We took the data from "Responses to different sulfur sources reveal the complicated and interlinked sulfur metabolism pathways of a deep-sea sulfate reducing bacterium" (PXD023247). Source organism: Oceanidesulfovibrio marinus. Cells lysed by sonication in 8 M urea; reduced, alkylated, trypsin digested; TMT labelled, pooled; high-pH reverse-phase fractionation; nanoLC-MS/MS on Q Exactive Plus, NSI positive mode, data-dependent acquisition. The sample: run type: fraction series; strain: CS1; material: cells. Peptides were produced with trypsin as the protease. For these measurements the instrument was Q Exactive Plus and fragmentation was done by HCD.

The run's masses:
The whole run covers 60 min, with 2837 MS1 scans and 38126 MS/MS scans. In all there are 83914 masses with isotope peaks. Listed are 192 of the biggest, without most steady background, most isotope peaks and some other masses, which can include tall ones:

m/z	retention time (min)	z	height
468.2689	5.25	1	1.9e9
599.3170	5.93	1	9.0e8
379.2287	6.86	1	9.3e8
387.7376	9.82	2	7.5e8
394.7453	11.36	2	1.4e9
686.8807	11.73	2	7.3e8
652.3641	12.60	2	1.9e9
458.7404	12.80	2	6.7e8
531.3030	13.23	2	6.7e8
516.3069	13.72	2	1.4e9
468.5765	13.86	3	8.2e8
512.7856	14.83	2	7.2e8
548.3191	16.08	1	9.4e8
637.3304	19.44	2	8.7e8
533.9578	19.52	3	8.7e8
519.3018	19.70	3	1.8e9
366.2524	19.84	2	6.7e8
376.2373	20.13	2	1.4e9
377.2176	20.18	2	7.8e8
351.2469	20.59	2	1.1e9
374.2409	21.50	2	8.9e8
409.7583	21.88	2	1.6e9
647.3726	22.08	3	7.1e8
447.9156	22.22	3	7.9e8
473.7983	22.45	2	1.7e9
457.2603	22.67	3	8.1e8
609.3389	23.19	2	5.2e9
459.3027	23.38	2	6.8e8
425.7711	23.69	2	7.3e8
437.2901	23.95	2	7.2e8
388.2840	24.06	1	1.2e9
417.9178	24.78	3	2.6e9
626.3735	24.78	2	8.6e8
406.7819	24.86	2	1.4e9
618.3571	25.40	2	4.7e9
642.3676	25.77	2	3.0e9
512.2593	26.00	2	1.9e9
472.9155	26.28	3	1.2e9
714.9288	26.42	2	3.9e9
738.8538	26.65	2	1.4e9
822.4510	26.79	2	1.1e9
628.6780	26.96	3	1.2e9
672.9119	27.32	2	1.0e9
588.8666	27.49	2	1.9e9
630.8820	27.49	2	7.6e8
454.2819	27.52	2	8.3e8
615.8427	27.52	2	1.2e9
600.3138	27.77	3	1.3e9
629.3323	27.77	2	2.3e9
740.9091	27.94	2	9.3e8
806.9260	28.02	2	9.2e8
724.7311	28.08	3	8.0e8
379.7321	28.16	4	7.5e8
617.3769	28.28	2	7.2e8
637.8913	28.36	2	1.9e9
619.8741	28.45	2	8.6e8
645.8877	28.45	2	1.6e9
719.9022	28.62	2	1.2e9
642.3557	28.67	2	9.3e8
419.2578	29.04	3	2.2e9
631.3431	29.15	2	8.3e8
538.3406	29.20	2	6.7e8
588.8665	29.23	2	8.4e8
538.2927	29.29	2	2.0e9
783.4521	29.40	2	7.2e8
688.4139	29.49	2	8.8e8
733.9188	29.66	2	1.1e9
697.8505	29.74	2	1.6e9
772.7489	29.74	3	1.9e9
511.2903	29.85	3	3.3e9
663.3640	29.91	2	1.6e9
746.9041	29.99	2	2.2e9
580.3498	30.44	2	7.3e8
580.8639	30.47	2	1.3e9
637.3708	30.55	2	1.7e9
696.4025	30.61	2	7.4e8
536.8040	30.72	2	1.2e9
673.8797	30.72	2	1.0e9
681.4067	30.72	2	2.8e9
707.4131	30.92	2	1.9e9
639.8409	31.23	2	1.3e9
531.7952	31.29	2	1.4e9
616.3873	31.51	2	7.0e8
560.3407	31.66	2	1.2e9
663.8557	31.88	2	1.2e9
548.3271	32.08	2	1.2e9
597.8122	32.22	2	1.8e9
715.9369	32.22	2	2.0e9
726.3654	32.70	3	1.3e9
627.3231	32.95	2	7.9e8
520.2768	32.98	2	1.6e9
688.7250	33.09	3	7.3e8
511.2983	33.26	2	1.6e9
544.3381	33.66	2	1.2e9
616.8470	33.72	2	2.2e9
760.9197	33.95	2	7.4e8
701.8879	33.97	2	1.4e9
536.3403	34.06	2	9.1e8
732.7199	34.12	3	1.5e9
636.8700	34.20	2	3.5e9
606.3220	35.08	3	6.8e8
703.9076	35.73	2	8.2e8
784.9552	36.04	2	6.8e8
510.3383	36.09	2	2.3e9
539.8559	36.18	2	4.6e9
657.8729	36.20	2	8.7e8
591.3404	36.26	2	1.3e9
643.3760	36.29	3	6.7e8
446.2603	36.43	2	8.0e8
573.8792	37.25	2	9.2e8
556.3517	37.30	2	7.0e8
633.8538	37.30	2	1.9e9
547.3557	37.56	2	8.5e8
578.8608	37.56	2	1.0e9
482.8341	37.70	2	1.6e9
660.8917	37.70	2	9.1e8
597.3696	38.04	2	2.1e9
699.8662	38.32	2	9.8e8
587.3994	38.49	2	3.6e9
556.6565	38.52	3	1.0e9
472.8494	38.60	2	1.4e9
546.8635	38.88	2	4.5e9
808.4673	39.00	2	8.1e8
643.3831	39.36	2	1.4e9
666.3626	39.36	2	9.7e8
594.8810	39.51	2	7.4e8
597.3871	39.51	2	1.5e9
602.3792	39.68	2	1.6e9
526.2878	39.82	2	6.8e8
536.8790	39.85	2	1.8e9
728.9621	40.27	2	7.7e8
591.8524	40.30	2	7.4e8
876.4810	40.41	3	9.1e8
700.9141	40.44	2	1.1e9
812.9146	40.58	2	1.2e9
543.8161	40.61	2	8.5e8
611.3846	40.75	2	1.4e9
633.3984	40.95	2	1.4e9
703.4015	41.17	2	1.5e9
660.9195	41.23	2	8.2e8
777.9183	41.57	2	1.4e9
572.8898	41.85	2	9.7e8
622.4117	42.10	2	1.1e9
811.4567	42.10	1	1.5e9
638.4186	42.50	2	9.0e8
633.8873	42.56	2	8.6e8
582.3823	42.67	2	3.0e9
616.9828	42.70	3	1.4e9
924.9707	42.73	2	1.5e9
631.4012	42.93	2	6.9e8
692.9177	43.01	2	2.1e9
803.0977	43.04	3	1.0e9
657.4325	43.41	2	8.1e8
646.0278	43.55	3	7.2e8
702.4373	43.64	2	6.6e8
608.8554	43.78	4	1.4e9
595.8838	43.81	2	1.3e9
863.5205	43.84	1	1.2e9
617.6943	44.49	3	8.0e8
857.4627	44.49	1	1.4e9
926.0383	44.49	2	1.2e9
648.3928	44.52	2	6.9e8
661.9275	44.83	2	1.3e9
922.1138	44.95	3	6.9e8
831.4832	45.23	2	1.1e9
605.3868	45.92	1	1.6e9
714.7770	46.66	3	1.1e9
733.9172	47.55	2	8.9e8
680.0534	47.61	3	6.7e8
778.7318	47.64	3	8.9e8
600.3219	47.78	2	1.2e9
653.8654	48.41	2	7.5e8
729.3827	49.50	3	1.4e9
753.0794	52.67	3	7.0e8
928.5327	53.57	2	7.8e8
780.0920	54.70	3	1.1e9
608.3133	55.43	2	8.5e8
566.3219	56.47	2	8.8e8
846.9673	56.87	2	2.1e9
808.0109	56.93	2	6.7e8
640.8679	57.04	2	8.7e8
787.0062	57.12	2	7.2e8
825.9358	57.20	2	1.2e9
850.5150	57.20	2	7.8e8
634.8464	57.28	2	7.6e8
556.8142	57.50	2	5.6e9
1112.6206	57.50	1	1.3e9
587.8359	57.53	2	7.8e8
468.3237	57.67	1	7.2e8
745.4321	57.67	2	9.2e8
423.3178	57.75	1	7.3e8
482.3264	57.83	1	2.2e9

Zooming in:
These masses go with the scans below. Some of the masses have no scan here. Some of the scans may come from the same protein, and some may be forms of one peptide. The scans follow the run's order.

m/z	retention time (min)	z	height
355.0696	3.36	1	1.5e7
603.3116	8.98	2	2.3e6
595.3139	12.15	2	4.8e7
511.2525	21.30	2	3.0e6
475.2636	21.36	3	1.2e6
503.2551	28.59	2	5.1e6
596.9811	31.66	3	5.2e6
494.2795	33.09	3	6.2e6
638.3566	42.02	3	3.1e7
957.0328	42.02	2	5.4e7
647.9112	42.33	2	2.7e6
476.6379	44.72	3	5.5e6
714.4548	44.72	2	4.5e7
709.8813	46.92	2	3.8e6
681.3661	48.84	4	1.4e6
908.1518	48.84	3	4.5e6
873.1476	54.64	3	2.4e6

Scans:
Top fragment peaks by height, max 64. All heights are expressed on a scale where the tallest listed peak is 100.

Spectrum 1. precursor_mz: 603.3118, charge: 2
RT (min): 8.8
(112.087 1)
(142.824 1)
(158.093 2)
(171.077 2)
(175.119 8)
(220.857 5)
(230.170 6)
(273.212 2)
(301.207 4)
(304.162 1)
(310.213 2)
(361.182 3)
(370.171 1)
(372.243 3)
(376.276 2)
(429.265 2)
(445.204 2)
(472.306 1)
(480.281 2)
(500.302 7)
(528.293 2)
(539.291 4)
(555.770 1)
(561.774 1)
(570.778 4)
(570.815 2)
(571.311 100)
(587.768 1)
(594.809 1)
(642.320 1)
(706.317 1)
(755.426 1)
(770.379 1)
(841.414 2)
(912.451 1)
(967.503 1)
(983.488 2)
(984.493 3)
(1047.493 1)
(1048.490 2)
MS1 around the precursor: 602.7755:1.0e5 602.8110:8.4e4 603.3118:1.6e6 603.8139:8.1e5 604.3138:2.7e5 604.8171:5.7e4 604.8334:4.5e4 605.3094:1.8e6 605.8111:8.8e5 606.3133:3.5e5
Call: (+229.16)-AAGAPGTM(+15.99)ER, probability 99%
From: Universal stress protein (E8L03_01150, A0ABX6NB88)
Fragment annotation: y_1 (175.119); y_2 (304.162); y_6 (706.317); b_1 (301.207); b_2 (372.243); b_3 (429.265); b_4 (500.302); b_7 (755.426); y_1-17 (158.093); y_6-64 (642.320); y_8-64 (770.379); y_9-64 (841.414); b_9-64 (967.503); a_1 (273.212); a_4 (472.306); parent-64(2+) (571.311); immonium R-17 (112.087); intact tag (230.170)

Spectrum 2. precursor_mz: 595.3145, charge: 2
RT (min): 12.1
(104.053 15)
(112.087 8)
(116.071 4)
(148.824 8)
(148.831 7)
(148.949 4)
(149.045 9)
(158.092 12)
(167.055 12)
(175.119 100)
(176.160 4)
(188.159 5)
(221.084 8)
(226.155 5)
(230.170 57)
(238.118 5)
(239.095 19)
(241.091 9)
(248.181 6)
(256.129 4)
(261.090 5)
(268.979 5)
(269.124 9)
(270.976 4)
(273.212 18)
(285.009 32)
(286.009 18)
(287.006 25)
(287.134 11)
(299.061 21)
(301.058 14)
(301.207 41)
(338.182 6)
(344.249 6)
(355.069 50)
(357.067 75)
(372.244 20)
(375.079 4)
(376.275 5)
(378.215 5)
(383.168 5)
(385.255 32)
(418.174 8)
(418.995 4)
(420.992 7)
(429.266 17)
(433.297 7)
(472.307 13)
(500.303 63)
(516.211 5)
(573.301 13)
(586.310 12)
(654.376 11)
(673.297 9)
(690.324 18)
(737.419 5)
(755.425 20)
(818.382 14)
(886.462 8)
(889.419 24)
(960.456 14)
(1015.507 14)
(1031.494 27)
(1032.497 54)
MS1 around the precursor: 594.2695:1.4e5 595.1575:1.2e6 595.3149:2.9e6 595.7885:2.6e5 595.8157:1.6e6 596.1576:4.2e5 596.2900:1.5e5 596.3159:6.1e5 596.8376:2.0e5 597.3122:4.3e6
Relative to scan 1, this peptide measures about 15.99 Da lighter. The peaks in common include that scan's b_1, b_2, b_3, b_4, b_7 and y_1. Shifted by that mass: that scan's y_6 to 690.324.
Call: (+229.16)-AAGAPGTMER, probability 99%
From: Universal stress protein (E8L03_01150, A0ABX6NB88)
Fragment annotation: y_1 (175.119); y_6 (690.324); y_8 (818.382); y_9 (889.419); b_1 (301.207); b_2 (372.244); b_3 (429.266); b_4 (500.303); b_6 (654.376); b_7 (755.425); b_8 (886.462); b_9 (1015.507); y_1-17 (158.092); y_2-17 (287.134); y_3-17 (418.174); y_6-17 (673.297); b_7-18 (737.419); a_1 (273.212); a_2 (344.249); a_4 (472.307); parent-18(2+) (586.310); int. PGT-18 (238.118); int. PGT (256.129); int. ME (261.090); int. PGTME (516.211); immonium M (104.053); immonium R-17 (112.087); intact tag (230.170)

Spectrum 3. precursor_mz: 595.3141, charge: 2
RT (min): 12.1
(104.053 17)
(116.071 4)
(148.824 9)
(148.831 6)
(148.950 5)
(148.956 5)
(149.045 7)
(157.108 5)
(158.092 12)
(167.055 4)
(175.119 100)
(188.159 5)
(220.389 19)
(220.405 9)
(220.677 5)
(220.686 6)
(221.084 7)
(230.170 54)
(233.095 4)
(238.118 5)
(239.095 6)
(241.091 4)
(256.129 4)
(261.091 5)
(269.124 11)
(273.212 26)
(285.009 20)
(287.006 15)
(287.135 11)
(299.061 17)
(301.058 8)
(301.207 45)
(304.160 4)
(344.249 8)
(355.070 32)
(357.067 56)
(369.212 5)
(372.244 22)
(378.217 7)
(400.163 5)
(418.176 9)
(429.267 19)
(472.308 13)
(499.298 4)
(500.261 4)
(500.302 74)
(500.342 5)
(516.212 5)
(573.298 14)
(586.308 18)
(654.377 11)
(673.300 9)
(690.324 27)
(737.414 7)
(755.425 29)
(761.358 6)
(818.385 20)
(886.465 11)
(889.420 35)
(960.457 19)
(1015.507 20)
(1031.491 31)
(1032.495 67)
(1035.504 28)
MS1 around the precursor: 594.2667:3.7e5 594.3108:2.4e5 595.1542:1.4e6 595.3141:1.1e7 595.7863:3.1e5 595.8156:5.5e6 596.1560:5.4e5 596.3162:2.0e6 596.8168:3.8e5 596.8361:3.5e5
Same precursor as scan 2 and at about the same time. Shared peaks include that scan's b_6, b_7, b_8, b_9, y_1, y_6, y_8 and y_9.
Call: (+229.16)-AAGAPGTMER, probability 99%
From: Universal stress protein (E8L03_01150, A0ABX6NB88)
Fragment annotation: y_1 (175.119); y_2 (304.160); y_6 (690.324); y_7 (761.358); y_8 (818.385); y_9 (889.420); b_1 (301.207); b_2 (372.244); b_3 (429.267); b_4 (500.302); b_6 (654.377); b_7 (755.425); b_8 (886.465); b_9 (1015.507); y_1-18 (157.108); y_1-17 (158.092); y_2-17 (287.135); y_3-17 (418.176); y_6-17 (673.300); b_7-18 (737.414); a_1 (273.212); a_2 (344.249); a_4 (472.308); parent-18(2+) (586.308); int. TM (233.095); int. PGT-18 (238.118); int. PGT (256.129); int. ME (261.091); int. PGTME (516.212); immonium M (104.053); intact tag (230.170)

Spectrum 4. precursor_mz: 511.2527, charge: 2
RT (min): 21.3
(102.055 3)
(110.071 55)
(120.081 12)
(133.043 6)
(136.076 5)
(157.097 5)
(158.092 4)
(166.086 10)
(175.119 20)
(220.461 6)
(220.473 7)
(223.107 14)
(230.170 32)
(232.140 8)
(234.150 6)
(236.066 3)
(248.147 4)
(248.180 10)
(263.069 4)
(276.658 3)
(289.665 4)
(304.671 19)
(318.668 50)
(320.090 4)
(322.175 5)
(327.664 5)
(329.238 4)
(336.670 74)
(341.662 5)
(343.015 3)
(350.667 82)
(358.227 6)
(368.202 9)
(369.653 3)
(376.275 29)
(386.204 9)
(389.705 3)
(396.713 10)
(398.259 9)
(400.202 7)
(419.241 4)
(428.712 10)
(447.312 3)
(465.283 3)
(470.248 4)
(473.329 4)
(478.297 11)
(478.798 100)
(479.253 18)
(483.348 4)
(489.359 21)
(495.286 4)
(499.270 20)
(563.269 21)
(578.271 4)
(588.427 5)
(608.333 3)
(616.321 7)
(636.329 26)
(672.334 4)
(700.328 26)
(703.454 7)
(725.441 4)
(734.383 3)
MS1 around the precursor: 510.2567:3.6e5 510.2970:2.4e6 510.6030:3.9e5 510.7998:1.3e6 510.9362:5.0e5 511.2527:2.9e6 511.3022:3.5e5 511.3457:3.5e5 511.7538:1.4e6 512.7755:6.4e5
Call: (+229.16)-M(+15.99)ADHVGF, probability 90%
From: Universal stress protein (E8L03_01150, A0ABX6NB88)
Fragment annotation: y_1 (166.086); y_2 (223.107); y_3 (322.175); b_3 (563.269); b_4 (700.328); b_4(2+) (350.667); b_5(2+) (400.202); b_6(2+) (428.712); b_3-64 (499.270); b_4-64 (636.329); b_4-18(2+) (341.662); a_4 (672.334); parent-64(2+) (479.253); immonium H (110.071); immonium F (120.081); intact tag (230.170)

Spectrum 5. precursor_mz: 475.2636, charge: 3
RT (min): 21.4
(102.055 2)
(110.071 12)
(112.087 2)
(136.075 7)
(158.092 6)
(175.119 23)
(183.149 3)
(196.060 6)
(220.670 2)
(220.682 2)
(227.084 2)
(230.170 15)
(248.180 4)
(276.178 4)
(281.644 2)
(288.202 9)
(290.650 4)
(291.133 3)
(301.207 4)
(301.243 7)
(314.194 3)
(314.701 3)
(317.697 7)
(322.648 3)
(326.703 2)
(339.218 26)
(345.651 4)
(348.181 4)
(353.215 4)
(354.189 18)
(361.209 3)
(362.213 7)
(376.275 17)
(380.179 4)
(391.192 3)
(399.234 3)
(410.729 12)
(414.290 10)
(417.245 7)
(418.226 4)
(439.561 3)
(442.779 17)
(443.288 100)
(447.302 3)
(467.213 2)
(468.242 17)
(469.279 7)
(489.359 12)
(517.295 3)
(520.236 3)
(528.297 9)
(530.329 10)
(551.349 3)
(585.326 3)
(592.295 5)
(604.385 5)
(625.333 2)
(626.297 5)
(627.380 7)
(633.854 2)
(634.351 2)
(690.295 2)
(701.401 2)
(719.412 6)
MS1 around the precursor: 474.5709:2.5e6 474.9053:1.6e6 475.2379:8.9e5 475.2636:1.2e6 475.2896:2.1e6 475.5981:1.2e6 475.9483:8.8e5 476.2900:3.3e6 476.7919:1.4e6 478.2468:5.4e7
Call: (+229.16)-RLEYLESER, probability 90%
From: DUF2325 domain-containing protein (E8L03_12655, A0ABX6NGH6)
Fragment annotation: y_1 (175.119); y_3 (391.192); y_4 (520.236); b_3(2+) (314.701); b_6(2+) (517.295); b_8(2+) (625.333); y_1-17 (158.092); immonium E (102.055); immonium R-17 (112.087); immonium Y (136.075); intact tag (230.170)

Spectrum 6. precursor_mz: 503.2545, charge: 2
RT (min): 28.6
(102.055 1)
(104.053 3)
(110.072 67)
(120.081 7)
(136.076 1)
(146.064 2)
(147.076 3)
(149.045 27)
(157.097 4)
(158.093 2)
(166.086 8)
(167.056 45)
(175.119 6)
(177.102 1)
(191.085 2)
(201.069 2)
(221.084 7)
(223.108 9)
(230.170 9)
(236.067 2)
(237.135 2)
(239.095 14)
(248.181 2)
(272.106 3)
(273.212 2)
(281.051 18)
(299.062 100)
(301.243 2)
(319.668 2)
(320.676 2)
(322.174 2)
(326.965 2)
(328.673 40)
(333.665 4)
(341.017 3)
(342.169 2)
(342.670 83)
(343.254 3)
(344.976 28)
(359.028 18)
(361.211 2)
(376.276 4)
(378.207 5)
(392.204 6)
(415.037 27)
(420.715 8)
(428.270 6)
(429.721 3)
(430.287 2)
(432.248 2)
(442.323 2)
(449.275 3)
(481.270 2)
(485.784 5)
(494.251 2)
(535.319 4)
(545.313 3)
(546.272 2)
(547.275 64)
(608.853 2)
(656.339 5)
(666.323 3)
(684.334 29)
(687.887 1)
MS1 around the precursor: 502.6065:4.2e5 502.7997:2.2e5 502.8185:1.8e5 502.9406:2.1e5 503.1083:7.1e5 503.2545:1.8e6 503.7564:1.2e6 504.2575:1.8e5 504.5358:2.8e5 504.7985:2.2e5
Against scan 4, the neutral mass is about 16.00 Da lighter. Recurring here: scan 4's y_1, y_2 and y_3. Moved by the same mass, divided by the ion's charge: scan 4's b_3 to 547.275, b_4 to 684.334, b_4(2+) to 342.670, b_5(2+) to 392.204, b_6(2+) to 420.715.
Call: (+229.16)-MADHVGF, probability 95%
From: Universal stress protein (E8L03_01150, A0ABX6NB88)
Fragment annotation: y_1 (166.086); y_2 (223.108); y_3 (322.174); b_1 (361.211); b_2 (432.248); b_3 (547.275); b_4 (684.334); b_4(2+) (342.670); b_5(2+) (392.204); b_6(2+) (420.715); b_4-18 (666.323); b_4-18(2+) (333.665); a_4 (656.339); parent-18(2+) (494.251); int. VG (157.097); int. HV (237.135); immonium M (104.053); immonium H (110.072); immonium F (120.081); intact tag (230.170)

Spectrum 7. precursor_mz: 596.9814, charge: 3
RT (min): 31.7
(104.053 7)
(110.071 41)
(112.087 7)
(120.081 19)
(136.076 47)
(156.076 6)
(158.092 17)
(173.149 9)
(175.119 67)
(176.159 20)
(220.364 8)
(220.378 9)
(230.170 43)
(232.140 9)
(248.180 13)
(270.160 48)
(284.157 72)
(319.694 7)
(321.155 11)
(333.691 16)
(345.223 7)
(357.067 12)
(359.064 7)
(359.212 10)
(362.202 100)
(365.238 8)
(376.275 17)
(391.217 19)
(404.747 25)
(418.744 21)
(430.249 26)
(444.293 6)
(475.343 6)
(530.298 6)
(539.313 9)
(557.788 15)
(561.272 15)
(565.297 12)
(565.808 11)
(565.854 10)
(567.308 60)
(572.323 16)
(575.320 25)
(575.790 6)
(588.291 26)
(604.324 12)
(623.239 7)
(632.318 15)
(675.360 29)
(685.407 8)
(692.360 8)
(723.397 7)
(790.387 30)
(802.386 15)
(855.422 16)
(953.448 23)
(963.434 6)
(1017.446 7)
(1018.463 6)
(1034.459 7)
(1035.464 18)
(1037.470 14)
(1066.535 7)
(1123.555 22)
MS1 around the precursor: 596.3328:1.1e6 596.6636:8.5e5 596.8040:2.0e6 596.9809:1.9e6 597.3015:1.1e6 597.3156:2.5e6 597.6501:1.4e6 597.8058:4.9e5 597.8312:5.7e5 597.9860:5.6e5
Call: (+229.16)-EAHVGLYDAC(+57.02)VLGR, probability 99%
From: Universal stress protein (E8L03_01150, A0ABX6NB88)
Fragment annotation: y_1 (175.119); y_2 (232.140); y_3 (345.223); y_4 (444.293); y_5 (604.324); y_6 (675.360); y_7 (790.387); y_8 (953.448); y_9 (1066.535); y_10 (1123.555); b_1 (359.212); b_2 (430.249); b_3 (567.308); b_3(2+) (284.157); b_4(2+) (333.691); b_5 (723.397); b_5(2+) (362.202); b_6(2+) (418.744); b_8(2+) (557.788); y_1-17 (158.092); a_3 (539.313); immonium H (110.071); immonium R-17 (112.087); immonium Y (136.076); intact tag (230.170)

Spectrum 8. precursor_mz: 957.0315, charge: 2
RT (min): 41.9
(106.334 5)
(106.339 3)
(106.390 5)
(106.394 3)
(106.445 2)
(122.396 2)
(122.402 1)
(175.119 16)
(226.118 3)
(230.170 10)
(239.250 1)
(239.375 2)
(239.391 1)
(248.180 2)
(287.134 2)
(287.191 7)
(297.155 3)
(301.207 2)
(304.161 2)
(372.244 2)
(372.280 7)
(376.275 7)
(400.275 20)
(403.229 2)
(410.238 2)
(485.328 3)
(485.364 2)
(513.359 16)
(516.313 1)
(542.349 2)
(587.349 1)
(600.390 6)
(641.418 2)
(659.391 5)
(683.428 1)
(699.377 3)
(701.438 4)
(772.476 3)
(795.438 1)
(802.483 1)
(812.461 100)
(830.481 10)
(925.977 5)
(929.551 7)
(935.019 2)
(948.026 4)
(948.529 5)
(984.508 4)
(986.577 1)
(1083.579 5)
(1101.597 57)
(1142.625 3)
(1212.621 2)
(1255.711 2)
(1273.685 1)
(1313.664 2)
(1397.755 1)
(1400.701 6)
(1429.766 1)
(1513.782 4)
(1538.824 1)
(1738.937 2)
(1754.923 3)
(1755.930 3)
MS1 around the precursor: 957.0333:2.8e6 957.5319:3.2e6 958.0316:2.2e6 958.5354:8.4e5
Call: (+229.16)-GIISTEVGDPQALVER, probability 99%
From: Carbamoyl phosphate synthase small chain (carA, A0ABX6NJC2)
Fragment annotation: y_1 (175.119); y_2 (304.161); y_3 (403.229); y_4 (516.313); y_5 (587.349); y_7 (812.461); y_9 (984.508); y_10 (1083.579); y_11 (1212.621); y_12 (1313.664); y_13 (1400.701); y_14 (1513.782); b_1 (287.191); b_2 (400.275); b_3 (513.359); b_4 (600.390); b_5 (701.438); b_6 (830.481); b_7 (929.551); b_8 (986.577); b_9 (1101.597); b_12 (1397.755); b_15 (1738.937); y_2-17 (287.134); y_7-17 (795.438); b_5-18 (683.428); a_2 (372.280); a_3 (485.364); a_6 (802.483); parent-18(2+) (948.026); int. PQ (226.118); int. PQA (297.155); int. PQAL (410.238); intact tag (230.170); parent-18(2+)+i (948.529)

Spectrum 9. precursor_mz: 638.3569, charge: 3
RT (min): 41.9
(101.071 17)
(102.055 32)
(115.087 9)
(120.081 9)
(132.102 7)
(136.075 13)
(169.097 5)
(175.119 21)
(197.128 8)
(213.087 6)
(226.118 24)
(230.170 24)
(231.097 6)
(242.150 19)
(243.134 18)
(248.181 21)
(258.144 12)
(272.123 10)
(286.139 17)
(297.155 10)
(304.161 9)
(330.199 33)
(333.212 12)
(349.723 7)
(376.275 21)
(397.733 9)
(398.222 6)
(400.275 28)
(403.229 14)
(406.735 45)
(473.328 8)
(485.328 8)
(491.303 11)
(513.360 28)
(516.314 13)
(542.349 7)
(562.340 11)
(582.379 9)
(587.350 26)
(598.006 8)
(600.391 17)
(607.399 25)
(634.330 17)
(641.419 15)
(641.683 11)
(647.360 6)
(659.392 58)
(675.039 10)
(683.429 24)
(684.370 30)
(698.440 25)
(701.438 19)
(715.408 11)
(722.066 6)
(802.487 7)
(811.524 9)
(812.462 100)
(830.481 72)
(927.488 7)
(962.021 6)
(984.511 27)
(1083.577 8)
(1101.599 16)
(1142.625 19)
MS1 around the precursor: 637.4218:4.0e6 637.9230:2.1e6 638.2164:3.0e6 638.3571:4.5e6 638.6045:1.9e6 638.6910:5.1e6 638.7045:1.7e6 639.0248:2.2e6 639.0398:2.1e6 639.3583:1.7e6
The same neutral mass as scan 8, at another charge and at about the same time. Recurring here: scan 8's y_1, y_2, y_3, y_4, y_5, y_7, y_9 and y_10.
Call: (+229.16)-GIISTEVGDPQALVER, probability 99%
From: Carbamoyl phosphate synthase small chain (carA, A0ABX6NJC2)
Fragment annotation: y_1 (175.119); y_2 (304.161); y_3 (403.229); y_4 (516.314); y_5 (587.350); y_6 (715.408); y_7 (812.462); y_7(2+) (406.735); y_8 (927.488); y_9 (984.511); y_10 (1083.577); b_2 (400.275); b_3 (513.360); b_4 (600.391); b_5 (701.438); b_6 (830.481); b_9 (1101.599); y_7-18(2+) (397.733); y_7-17(2+) (398.222); b_4-18 (582.379); b_5-18 (683.429); a_6 (802.487); int. DP (213.087); int. PQ (226.118); int. TE (231.097); int. VGD (272.123); int. EVG (286.139); int. PQA (297.155); immonium Q (101.071); immonium E (102.055); intact tag (230.170)

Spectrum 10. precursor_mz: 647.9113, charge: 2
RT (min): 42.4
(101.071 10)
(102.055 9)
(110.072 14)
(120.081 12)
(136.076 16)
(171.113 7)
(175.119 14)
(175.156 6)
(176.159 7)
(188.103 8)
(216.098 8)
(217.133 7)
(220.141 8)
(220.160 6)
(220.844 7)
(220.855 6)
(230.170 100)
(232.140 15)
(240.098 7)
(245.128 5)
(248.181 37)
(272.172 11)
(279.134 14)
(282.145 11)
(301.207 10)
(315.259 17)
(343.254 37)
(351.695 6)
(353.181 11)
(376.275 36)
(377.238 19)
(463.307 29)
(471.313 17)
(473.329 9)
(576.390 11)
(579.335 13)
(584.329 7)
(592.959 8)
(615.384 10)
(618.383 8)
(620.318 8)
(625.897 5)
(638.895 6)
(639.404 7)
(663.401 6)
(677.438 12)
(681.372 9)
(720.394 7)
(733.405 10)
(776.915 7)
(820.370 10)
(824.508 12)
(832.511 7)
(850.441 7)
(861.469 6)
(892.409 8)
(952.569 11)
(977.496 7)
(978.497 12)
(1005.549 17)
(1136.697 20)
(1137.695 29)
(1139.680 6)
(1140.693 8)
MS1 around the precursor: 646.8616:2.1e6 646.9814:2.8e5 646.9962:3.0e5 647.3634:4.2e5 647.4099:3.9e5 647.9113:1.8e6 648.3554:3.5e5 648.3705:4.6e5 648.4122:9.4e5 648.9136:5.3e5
Call: (+229.16)-LQFTISK(+229.16), probability 99%
From: DUF2325 domain-containing protein (E8L03_12655, A0ABX6NGH6)
Fragment annotation: y_1 (376.275); y_2 (463.307); y_3 (576.390); y_4 (677.438); y_5 (824.508); y_6 (952.569); b_1 (343.254); b_2 (471.313); b_3 (618.383); b_5 (832.511); a_1 (315.259); immonium Q (101.071); immonium F (120.081); intact tag (230.170)

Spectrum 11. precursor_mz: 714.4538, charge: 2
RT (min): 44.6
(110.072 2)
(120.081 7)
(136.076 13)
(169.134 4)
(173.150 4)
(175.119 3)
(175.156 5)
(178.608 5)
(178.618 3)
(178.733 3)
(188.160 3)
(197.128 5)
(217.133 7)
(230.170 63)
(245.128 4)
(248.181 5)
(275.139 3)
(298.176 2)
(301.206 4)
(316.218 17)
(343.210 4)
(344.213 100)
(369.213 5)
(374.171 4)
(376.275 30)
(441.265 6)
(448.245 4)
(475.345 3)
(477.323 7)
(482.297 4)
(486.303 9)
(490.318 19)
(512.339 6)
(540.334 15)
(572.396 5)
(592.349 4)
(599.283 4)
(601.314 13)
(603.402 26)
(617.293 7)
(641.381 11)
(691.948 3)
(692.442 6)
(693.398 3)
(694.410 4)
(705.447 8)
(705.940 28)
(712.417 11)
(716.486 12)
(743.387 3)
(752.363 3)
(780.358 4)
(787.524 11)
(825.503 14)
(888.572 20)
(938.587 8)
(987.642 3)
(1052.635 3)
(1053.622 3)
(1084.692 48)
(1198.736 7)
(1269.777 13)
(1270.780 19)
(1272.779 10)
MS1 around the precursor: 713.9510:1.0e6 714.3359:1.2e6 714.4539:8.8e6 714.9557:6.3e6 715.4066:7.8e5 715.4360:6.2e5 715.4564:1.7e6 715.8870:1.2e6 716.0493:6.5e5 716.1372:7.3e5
Call: (+229.16)-NPVTAILNK(+229.16), probability 99%
From: Universal stress protein (E8L03_01150, A0ABX6NB88)
Fragment annotation: y_1 (376.275); y_2 (490.318); y_3 (603.402); y_4 (716.486); y_5 (787.524); y_6 (888.572); y_7 (987.642); y_8 (1084.692); b_1 (344.213); b_2 (441.265); b_3 (540.334); b_4 (641.381); b_5 (712.417); b_6 (825.503); b_7 (938.587); b_8 (1052.635); b_5-18 (694.410); a_1 (316.218); a_3 (512.339); parent-18(2+) (705.447); parent-17(2+) (705.940); int. PV-28 (169.134); int. PV (197.128); int. PVT (298.176); int. PVTA (369.213); int. PVTAI (482.297); intact tag (230.170)

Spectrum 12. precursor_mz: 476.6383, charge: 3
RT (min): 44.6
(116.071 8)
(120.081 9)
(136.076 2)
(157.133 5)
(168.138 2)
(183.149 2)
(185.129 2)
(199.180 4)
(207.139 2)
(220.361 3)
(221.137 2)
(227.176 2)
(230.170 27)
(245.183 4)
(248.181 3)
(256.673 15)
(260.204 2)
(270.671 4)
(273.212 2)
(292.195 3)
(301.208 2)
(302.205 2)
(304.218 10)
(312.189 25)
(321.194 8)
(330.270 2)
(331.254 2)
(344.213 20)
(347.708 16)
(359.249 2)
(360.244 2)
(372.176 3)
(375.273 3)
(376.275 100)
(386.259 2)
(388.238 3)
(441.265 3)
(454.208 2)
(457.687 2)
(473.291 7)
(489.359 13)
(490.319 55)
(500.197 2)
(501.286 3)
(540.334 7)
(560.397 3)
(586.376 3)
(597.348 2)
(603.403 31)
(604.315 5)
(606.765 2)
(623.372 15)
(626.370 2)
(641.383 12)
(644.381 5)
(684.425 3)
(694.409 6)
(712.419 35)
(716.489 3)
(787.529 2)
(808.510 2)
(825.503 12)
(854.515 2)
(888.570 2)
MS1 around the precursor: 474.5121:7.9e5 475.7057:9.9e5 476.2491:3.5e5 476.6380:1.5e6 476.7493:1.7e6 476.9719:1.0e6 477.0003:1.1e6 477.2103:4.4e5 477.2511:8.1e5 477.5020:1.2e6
Same neutral mass as scan 11, in a different charge state and at about the same time. Recurring here: scan 11's b_5, b_6, y_1, y_2, y_3, y_4, y_5 and y_6.
Call: (+229.16)-NPVTAILNK(+229.16), probability 99%
From: Universal stress protein (E8L03_01150, A0ABX6NB88)
Fragment annotation: y_1 (376.275); y_2 (490.319); y_3 (603.403); y_3(2+) (302.205); y_4 (716.489); y_5 (787.529); y_6 (888.570); b_1 (344.213); b_2 (441.265); b_3 (540.334); b_4 (641.383); b_5 (712.419); b_6 (825.503); y_1-17 (359.249); y_2-17 (473.291); y_3-17 (586.376); b_4-18 (623.372); b_5-18 (694.409); a_5 (684.425); int. AI-28 (157.133); int. AI (185.129); int. IL-28 (199.180); int. IL (227.176); intact tag (230.170)

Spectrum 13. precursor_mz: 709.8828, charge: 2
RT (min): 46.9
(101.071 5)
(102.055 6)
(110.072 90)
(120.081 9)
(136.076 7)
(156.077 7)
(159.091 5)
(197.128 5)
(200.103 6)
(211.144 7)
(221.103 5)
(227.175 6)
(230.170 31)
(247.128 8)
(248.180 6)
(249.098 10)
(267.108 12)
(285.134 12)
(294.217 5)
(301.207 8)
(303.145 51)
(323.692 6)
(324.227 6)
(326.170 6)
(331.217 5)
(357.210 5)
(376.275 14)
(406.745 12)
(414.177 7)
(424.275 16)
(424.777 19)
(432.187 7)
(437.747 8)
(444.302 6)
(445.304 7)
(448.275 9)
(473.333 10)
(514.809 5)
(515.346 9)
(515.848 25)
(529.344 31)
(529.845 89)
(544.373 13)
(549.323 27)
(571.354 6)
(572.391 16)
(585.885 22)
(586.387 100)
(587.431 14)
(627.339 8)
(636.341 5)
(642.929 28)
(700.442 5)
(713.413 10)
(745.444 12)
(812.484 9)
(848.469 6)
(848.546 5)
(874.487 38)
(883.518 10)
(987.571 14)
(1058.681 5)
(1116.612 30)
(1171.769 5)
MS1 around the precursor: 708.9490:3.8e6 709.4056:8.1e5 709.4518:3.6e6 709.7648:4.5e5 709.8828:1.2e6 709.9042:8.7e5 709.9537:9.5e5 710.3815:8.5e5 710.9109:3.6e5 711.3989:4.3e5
Call: (+229.16)-AFTPVEIEHF, probability 99%
From: Aminodeoxyfutalosine synthase (mqnE, A0ABX6NH75)
Fragment annotation: y_2 (303.145); y_3 (432.187); b_1 (301.207); b_2 (448.275); b_3 (549.323); b_5 (745.444); b_6 (874.487); b_7 (987.571); b_8 (1116.612); b_9(2+) (627.339); y_2-18 (285.134); y_3-18 (414.177); int. PVE (326.170); immonium E (102.055); immonium H (110.072); immonium F (120.081); intact tag (230.170)

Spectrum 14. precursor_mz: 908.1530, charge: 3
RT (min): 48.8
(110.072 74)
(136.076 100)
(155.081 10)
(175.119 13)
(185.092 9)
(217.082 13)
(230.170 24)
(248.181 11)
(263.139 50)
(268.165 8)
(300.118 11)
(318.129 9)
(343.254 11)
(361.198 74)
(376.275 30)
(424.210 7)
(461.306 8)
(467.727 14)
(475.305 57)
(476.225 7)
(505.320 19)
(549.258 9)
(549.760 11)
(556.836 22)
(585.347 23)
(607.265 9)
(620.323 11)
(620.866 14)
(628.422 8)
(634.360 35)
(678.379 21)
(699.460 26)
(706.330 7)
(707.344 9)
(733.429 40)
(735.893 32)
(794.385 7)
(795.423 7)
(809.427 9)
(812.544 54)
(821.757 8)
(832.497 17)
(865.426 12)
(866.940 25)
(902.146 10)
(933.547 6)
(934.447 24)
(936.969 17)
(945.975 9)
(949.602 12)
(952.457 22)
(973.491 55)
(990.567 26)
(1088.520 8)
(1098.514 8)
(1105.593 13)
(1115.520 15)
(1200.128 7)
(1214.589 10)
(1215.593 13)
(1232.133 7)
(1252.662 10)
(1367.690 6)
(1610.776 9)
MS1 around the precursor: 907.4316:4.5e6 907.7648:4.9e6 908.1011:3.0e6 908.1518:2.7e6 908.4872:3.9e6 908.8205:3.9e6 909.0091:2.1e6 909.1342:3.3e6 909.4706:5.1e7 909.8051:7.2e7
Call: (+229.16)-LALTALHYGADDFDGTVVEEK(+229.16), probability 99%
From: Aminodeoxyfutalosine synthase (mqnE, A0ABX6NH75)
Fragment annotation: y_1 (376.275); y_2 (505.320); y_3 (634.360); y_4 (733.429); y_5 (832.497); y_6 (933.547); y_7 (990.567); y_8 (1105.593); y_9 (1252.662); y_10 (1367.690); y_13 (1610.776); b_1 (343.254); b_4 (628.422); b_5 (699.460); b_6 (812.544); b_7 (949.602); b_7(2+) (475.305); b_8(2+) (556.836); b_9(2+) (585.347); b_10(2+) (620.866); b_11(2+) (678.379); b_12(2+) (735.893); b_13(2+) (809.427); b_14(2+) (866.940); b_16(2+) (945.975); b_16-18(2+) (936.969); parent-18(3+) (902.146); immonium H (110.072); immonium Y (136.076); intact tag (230.170)

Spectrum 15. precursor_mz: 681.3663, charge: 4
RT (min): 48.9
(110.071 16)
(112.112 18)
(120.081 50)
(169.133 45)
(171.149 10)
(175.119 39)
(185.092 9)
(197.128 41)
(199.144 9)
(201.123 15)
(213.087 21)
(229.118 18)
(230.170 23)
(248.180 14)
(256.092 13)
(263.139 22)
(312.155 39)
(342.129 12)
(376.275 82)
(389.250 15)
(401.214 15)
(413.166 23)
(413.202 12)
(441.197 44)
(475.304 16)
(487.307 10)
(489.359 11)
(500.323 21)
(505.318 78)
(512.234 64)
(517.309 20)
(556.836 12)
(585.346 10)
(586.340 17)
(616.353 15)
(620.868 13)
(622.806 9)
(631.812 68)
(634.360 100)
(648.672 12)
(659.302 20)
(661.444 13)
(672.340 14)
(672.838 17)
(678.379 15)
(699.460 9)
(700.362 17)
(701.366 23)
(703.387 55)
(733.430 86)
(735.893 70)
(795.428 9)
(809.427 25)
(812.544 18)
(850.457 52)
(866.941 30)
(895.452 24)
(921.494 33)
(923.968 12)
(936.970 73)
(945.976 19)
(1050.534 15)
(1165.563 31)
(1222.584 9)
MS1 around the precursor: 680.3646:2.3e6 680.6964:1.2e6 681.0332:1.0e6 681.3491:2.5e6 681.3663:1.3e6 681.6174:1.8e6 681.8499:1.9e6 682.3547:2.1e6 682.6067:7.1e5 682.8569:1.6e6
The same neutral mass as scan 14, in a different charge state and at about the same time. The peaks in common include that scan's b_12(2+), b_13(2+), b_14(2+), b_16(2+), y_1, y_2, y_3 and y_4.
Call: (+229.16)-LALTALHYGADDFDGTVVEEK(+229.16), probability 99%
From: Aminodeoxyfutalosine synthase (mqnE, A0ABX6NH75)
Fragment annotation: y_1 (376.275); y_2 (505.318); y_3 (634.360); y_4 (733.430); b_5 (699.460); b_6 (812.544); b_7(2+) (475.304); b_8(2+) (556.836); b_9(2+) (585.346); b_10(2+) (620.868); b_11(2+) (678.379); b_12(2+) (735.893); b_13(2+) (809.427); b_14(2+) (866.941); b_15(2+) (895.452); b_16(2+) (945.976); y_2-18 (487.307); y_3-18 (616.353); b_16-18(2+) (936.970); int. VV-28 (171.149); int. VV (199.144); int. TV (201.123); int. VE (229.118); immonium H (110.071); immonium F (120.081); intact tag (230.170)

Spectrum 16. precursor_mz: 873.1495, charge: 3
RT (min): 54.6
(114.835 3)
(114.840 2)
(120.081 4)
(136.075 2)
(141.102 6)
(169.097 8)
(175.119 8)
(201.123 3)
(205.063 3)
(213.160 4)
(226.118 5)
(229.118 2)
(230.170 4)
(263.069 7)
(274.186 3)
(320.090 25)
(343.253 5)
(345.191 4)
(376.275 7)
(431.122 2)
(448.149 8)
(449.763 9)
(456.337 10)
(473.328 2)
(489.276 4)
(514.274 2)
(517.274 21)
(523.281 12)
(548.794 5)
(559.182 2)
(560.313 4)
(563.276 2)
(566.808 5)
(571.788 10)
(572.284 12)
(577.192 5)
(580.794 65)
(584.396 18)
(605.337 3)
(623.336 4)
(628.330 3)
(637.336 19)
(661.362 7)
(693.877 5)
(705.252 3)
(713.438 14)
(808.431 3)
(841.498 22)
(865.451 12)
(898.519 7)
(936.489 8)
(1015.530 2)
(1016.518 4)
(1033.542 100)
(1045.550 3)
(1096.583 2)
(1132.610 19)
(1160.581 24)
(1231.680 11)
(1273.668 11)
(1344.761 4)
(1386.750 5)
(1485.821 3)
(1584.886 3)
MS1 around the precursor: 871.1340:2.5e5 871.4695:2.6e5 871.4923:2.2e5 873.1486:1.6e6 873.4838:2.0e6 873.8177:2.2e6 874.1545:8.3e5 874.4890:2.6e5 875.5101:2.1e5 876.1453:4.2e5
Call: (+229.16)-LLQEQGM(+15.99)DLLVVPAGFTASQVR, probability 99%
From: Carbamoyl phosphate synthase small chain (carA, A0ABX6NJC2)
Fragment annotation: y_1 (175.119); y_2 (274.186); y_4 (489.276); y_5 (560.313); y_6 (661.362); y_7 (808.431); y_8 (865.451); y_9 (936.489); y_10 (1033.542); y_10(2+) (517.274); y_11 (1132.610); y_11(2+) (566.808); y_12 (1231.680); y_13 (1344.761); b_1 (343.253); b_2 (456.337); b_3 (584.396); b_4 (713.438); b_5 (841.498); b_6 (898.519); b_7 (1045.550); b_8 (1160.581); b_9 (1273.668); b_10 (1386.750); b_11 (1485.821); b_12 (1584.886); y_10-18 (1015.530); y_10-17 (1016.518); b_8-64 (1096.583); int. PA-28 (141.102); int. PA (169.097); int. DL-28 (201.123); int. GM(+15.99) (205.063); int. LV (213.160); int. PAG (226.118); int. DL (229.118); int. M(+15.99)D (263.069); int. GM(+15.99)D (320.090); int. QGM(+15.99)D (448.149); immonium F (120.081); intact tag (230.170)

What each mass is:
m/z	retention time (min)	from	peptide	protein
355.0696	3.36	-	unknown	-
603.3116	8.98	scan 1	(+229.16)-AAGAPGTM(+15.99)ER	Universal stress protein (A0ABX6NB88)
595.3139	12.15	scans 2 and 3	(+229.16)-AAGAPGTMER	Universal stress protein (A0ABX6NB88)
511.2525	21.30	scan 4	(+229.16)-M(+15.99)ADHVGF	Universal stress protein (A0ABX6NB88)
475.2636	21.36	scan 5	(+229.16)-RLEYLESER	DUF2325 domain-containing protein (A0ABX6NGH6)
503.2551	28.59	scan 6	(+229.16)-MADHVGF	Universal stress protein (A0ABX6NB88)
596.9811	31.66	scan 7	(+229.16)-EAHVGLYDAC(+57.02)VLGR	Universal stress protein (A0ABX6NB88)
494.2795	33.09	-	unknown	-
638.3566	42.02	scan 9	(+229.16)-GIISTEVGDPQALVER	carA
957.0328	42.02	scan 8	(+229.16)-GIISTEVGDPQALVER	carA
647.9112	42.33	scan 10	(+229.16)-LQFTISK(+229.16)	DUF2325 domain-containing protein (A0ABX6NGH6)
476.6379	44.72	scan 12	(+229.16)-NPVTAILNK(+229.16)	Universal stress protein (A0ABX6NB88)
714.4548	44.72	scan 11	(+229.16)-NPVTAILNK(+229.16)	Universal stress protein (A0ABX6NB88)
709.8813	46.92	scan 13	(+229.16)-AFTPVEIEHF	mqnE
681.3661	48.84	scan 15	(+229.16)-LALTALHYGADDFDGTVVEEK(+229.16)	mqnE
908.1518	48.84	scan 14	(+229.16)-LALTALHYGADDFDGTVVEEK(+229.16)	mqnE
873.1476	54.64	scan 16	(+229.16)-LLQEQGM(+15.99)DLLVVPAGFTASQVR	carA

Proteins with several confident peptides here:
- Scans 1, 2, 3, 4, 6, 7, 11 and 12: 4 peptides of Universal stress protein (E8L03_01150, A0ABX6NB88). These scans cover residues 110-123, 177-183, 237-245 and 259-268 of its 291 residues.
- Scans 5 and 10: 2 peptides of DUF2325 domain-containing protein (E8L03_12655, A0ABX6NGH6). These scans cover residues 167-173 and 255-263 of its 423 residues.
- Scans 8, 9 and 16: 2 peptides of Carbamoyl phosphate synthase small chain (carA, A0ABX6NJC2). These scans cover residues 128-143 and 211-232 of its 386 residues.
- Scans 13, 14 and 15: 2 peptides of Aminodeoxyfutalosine synthase (mqnE, A0ABX6NH75). These scans cover residues 144-153 and 305-325 of its 374 residues.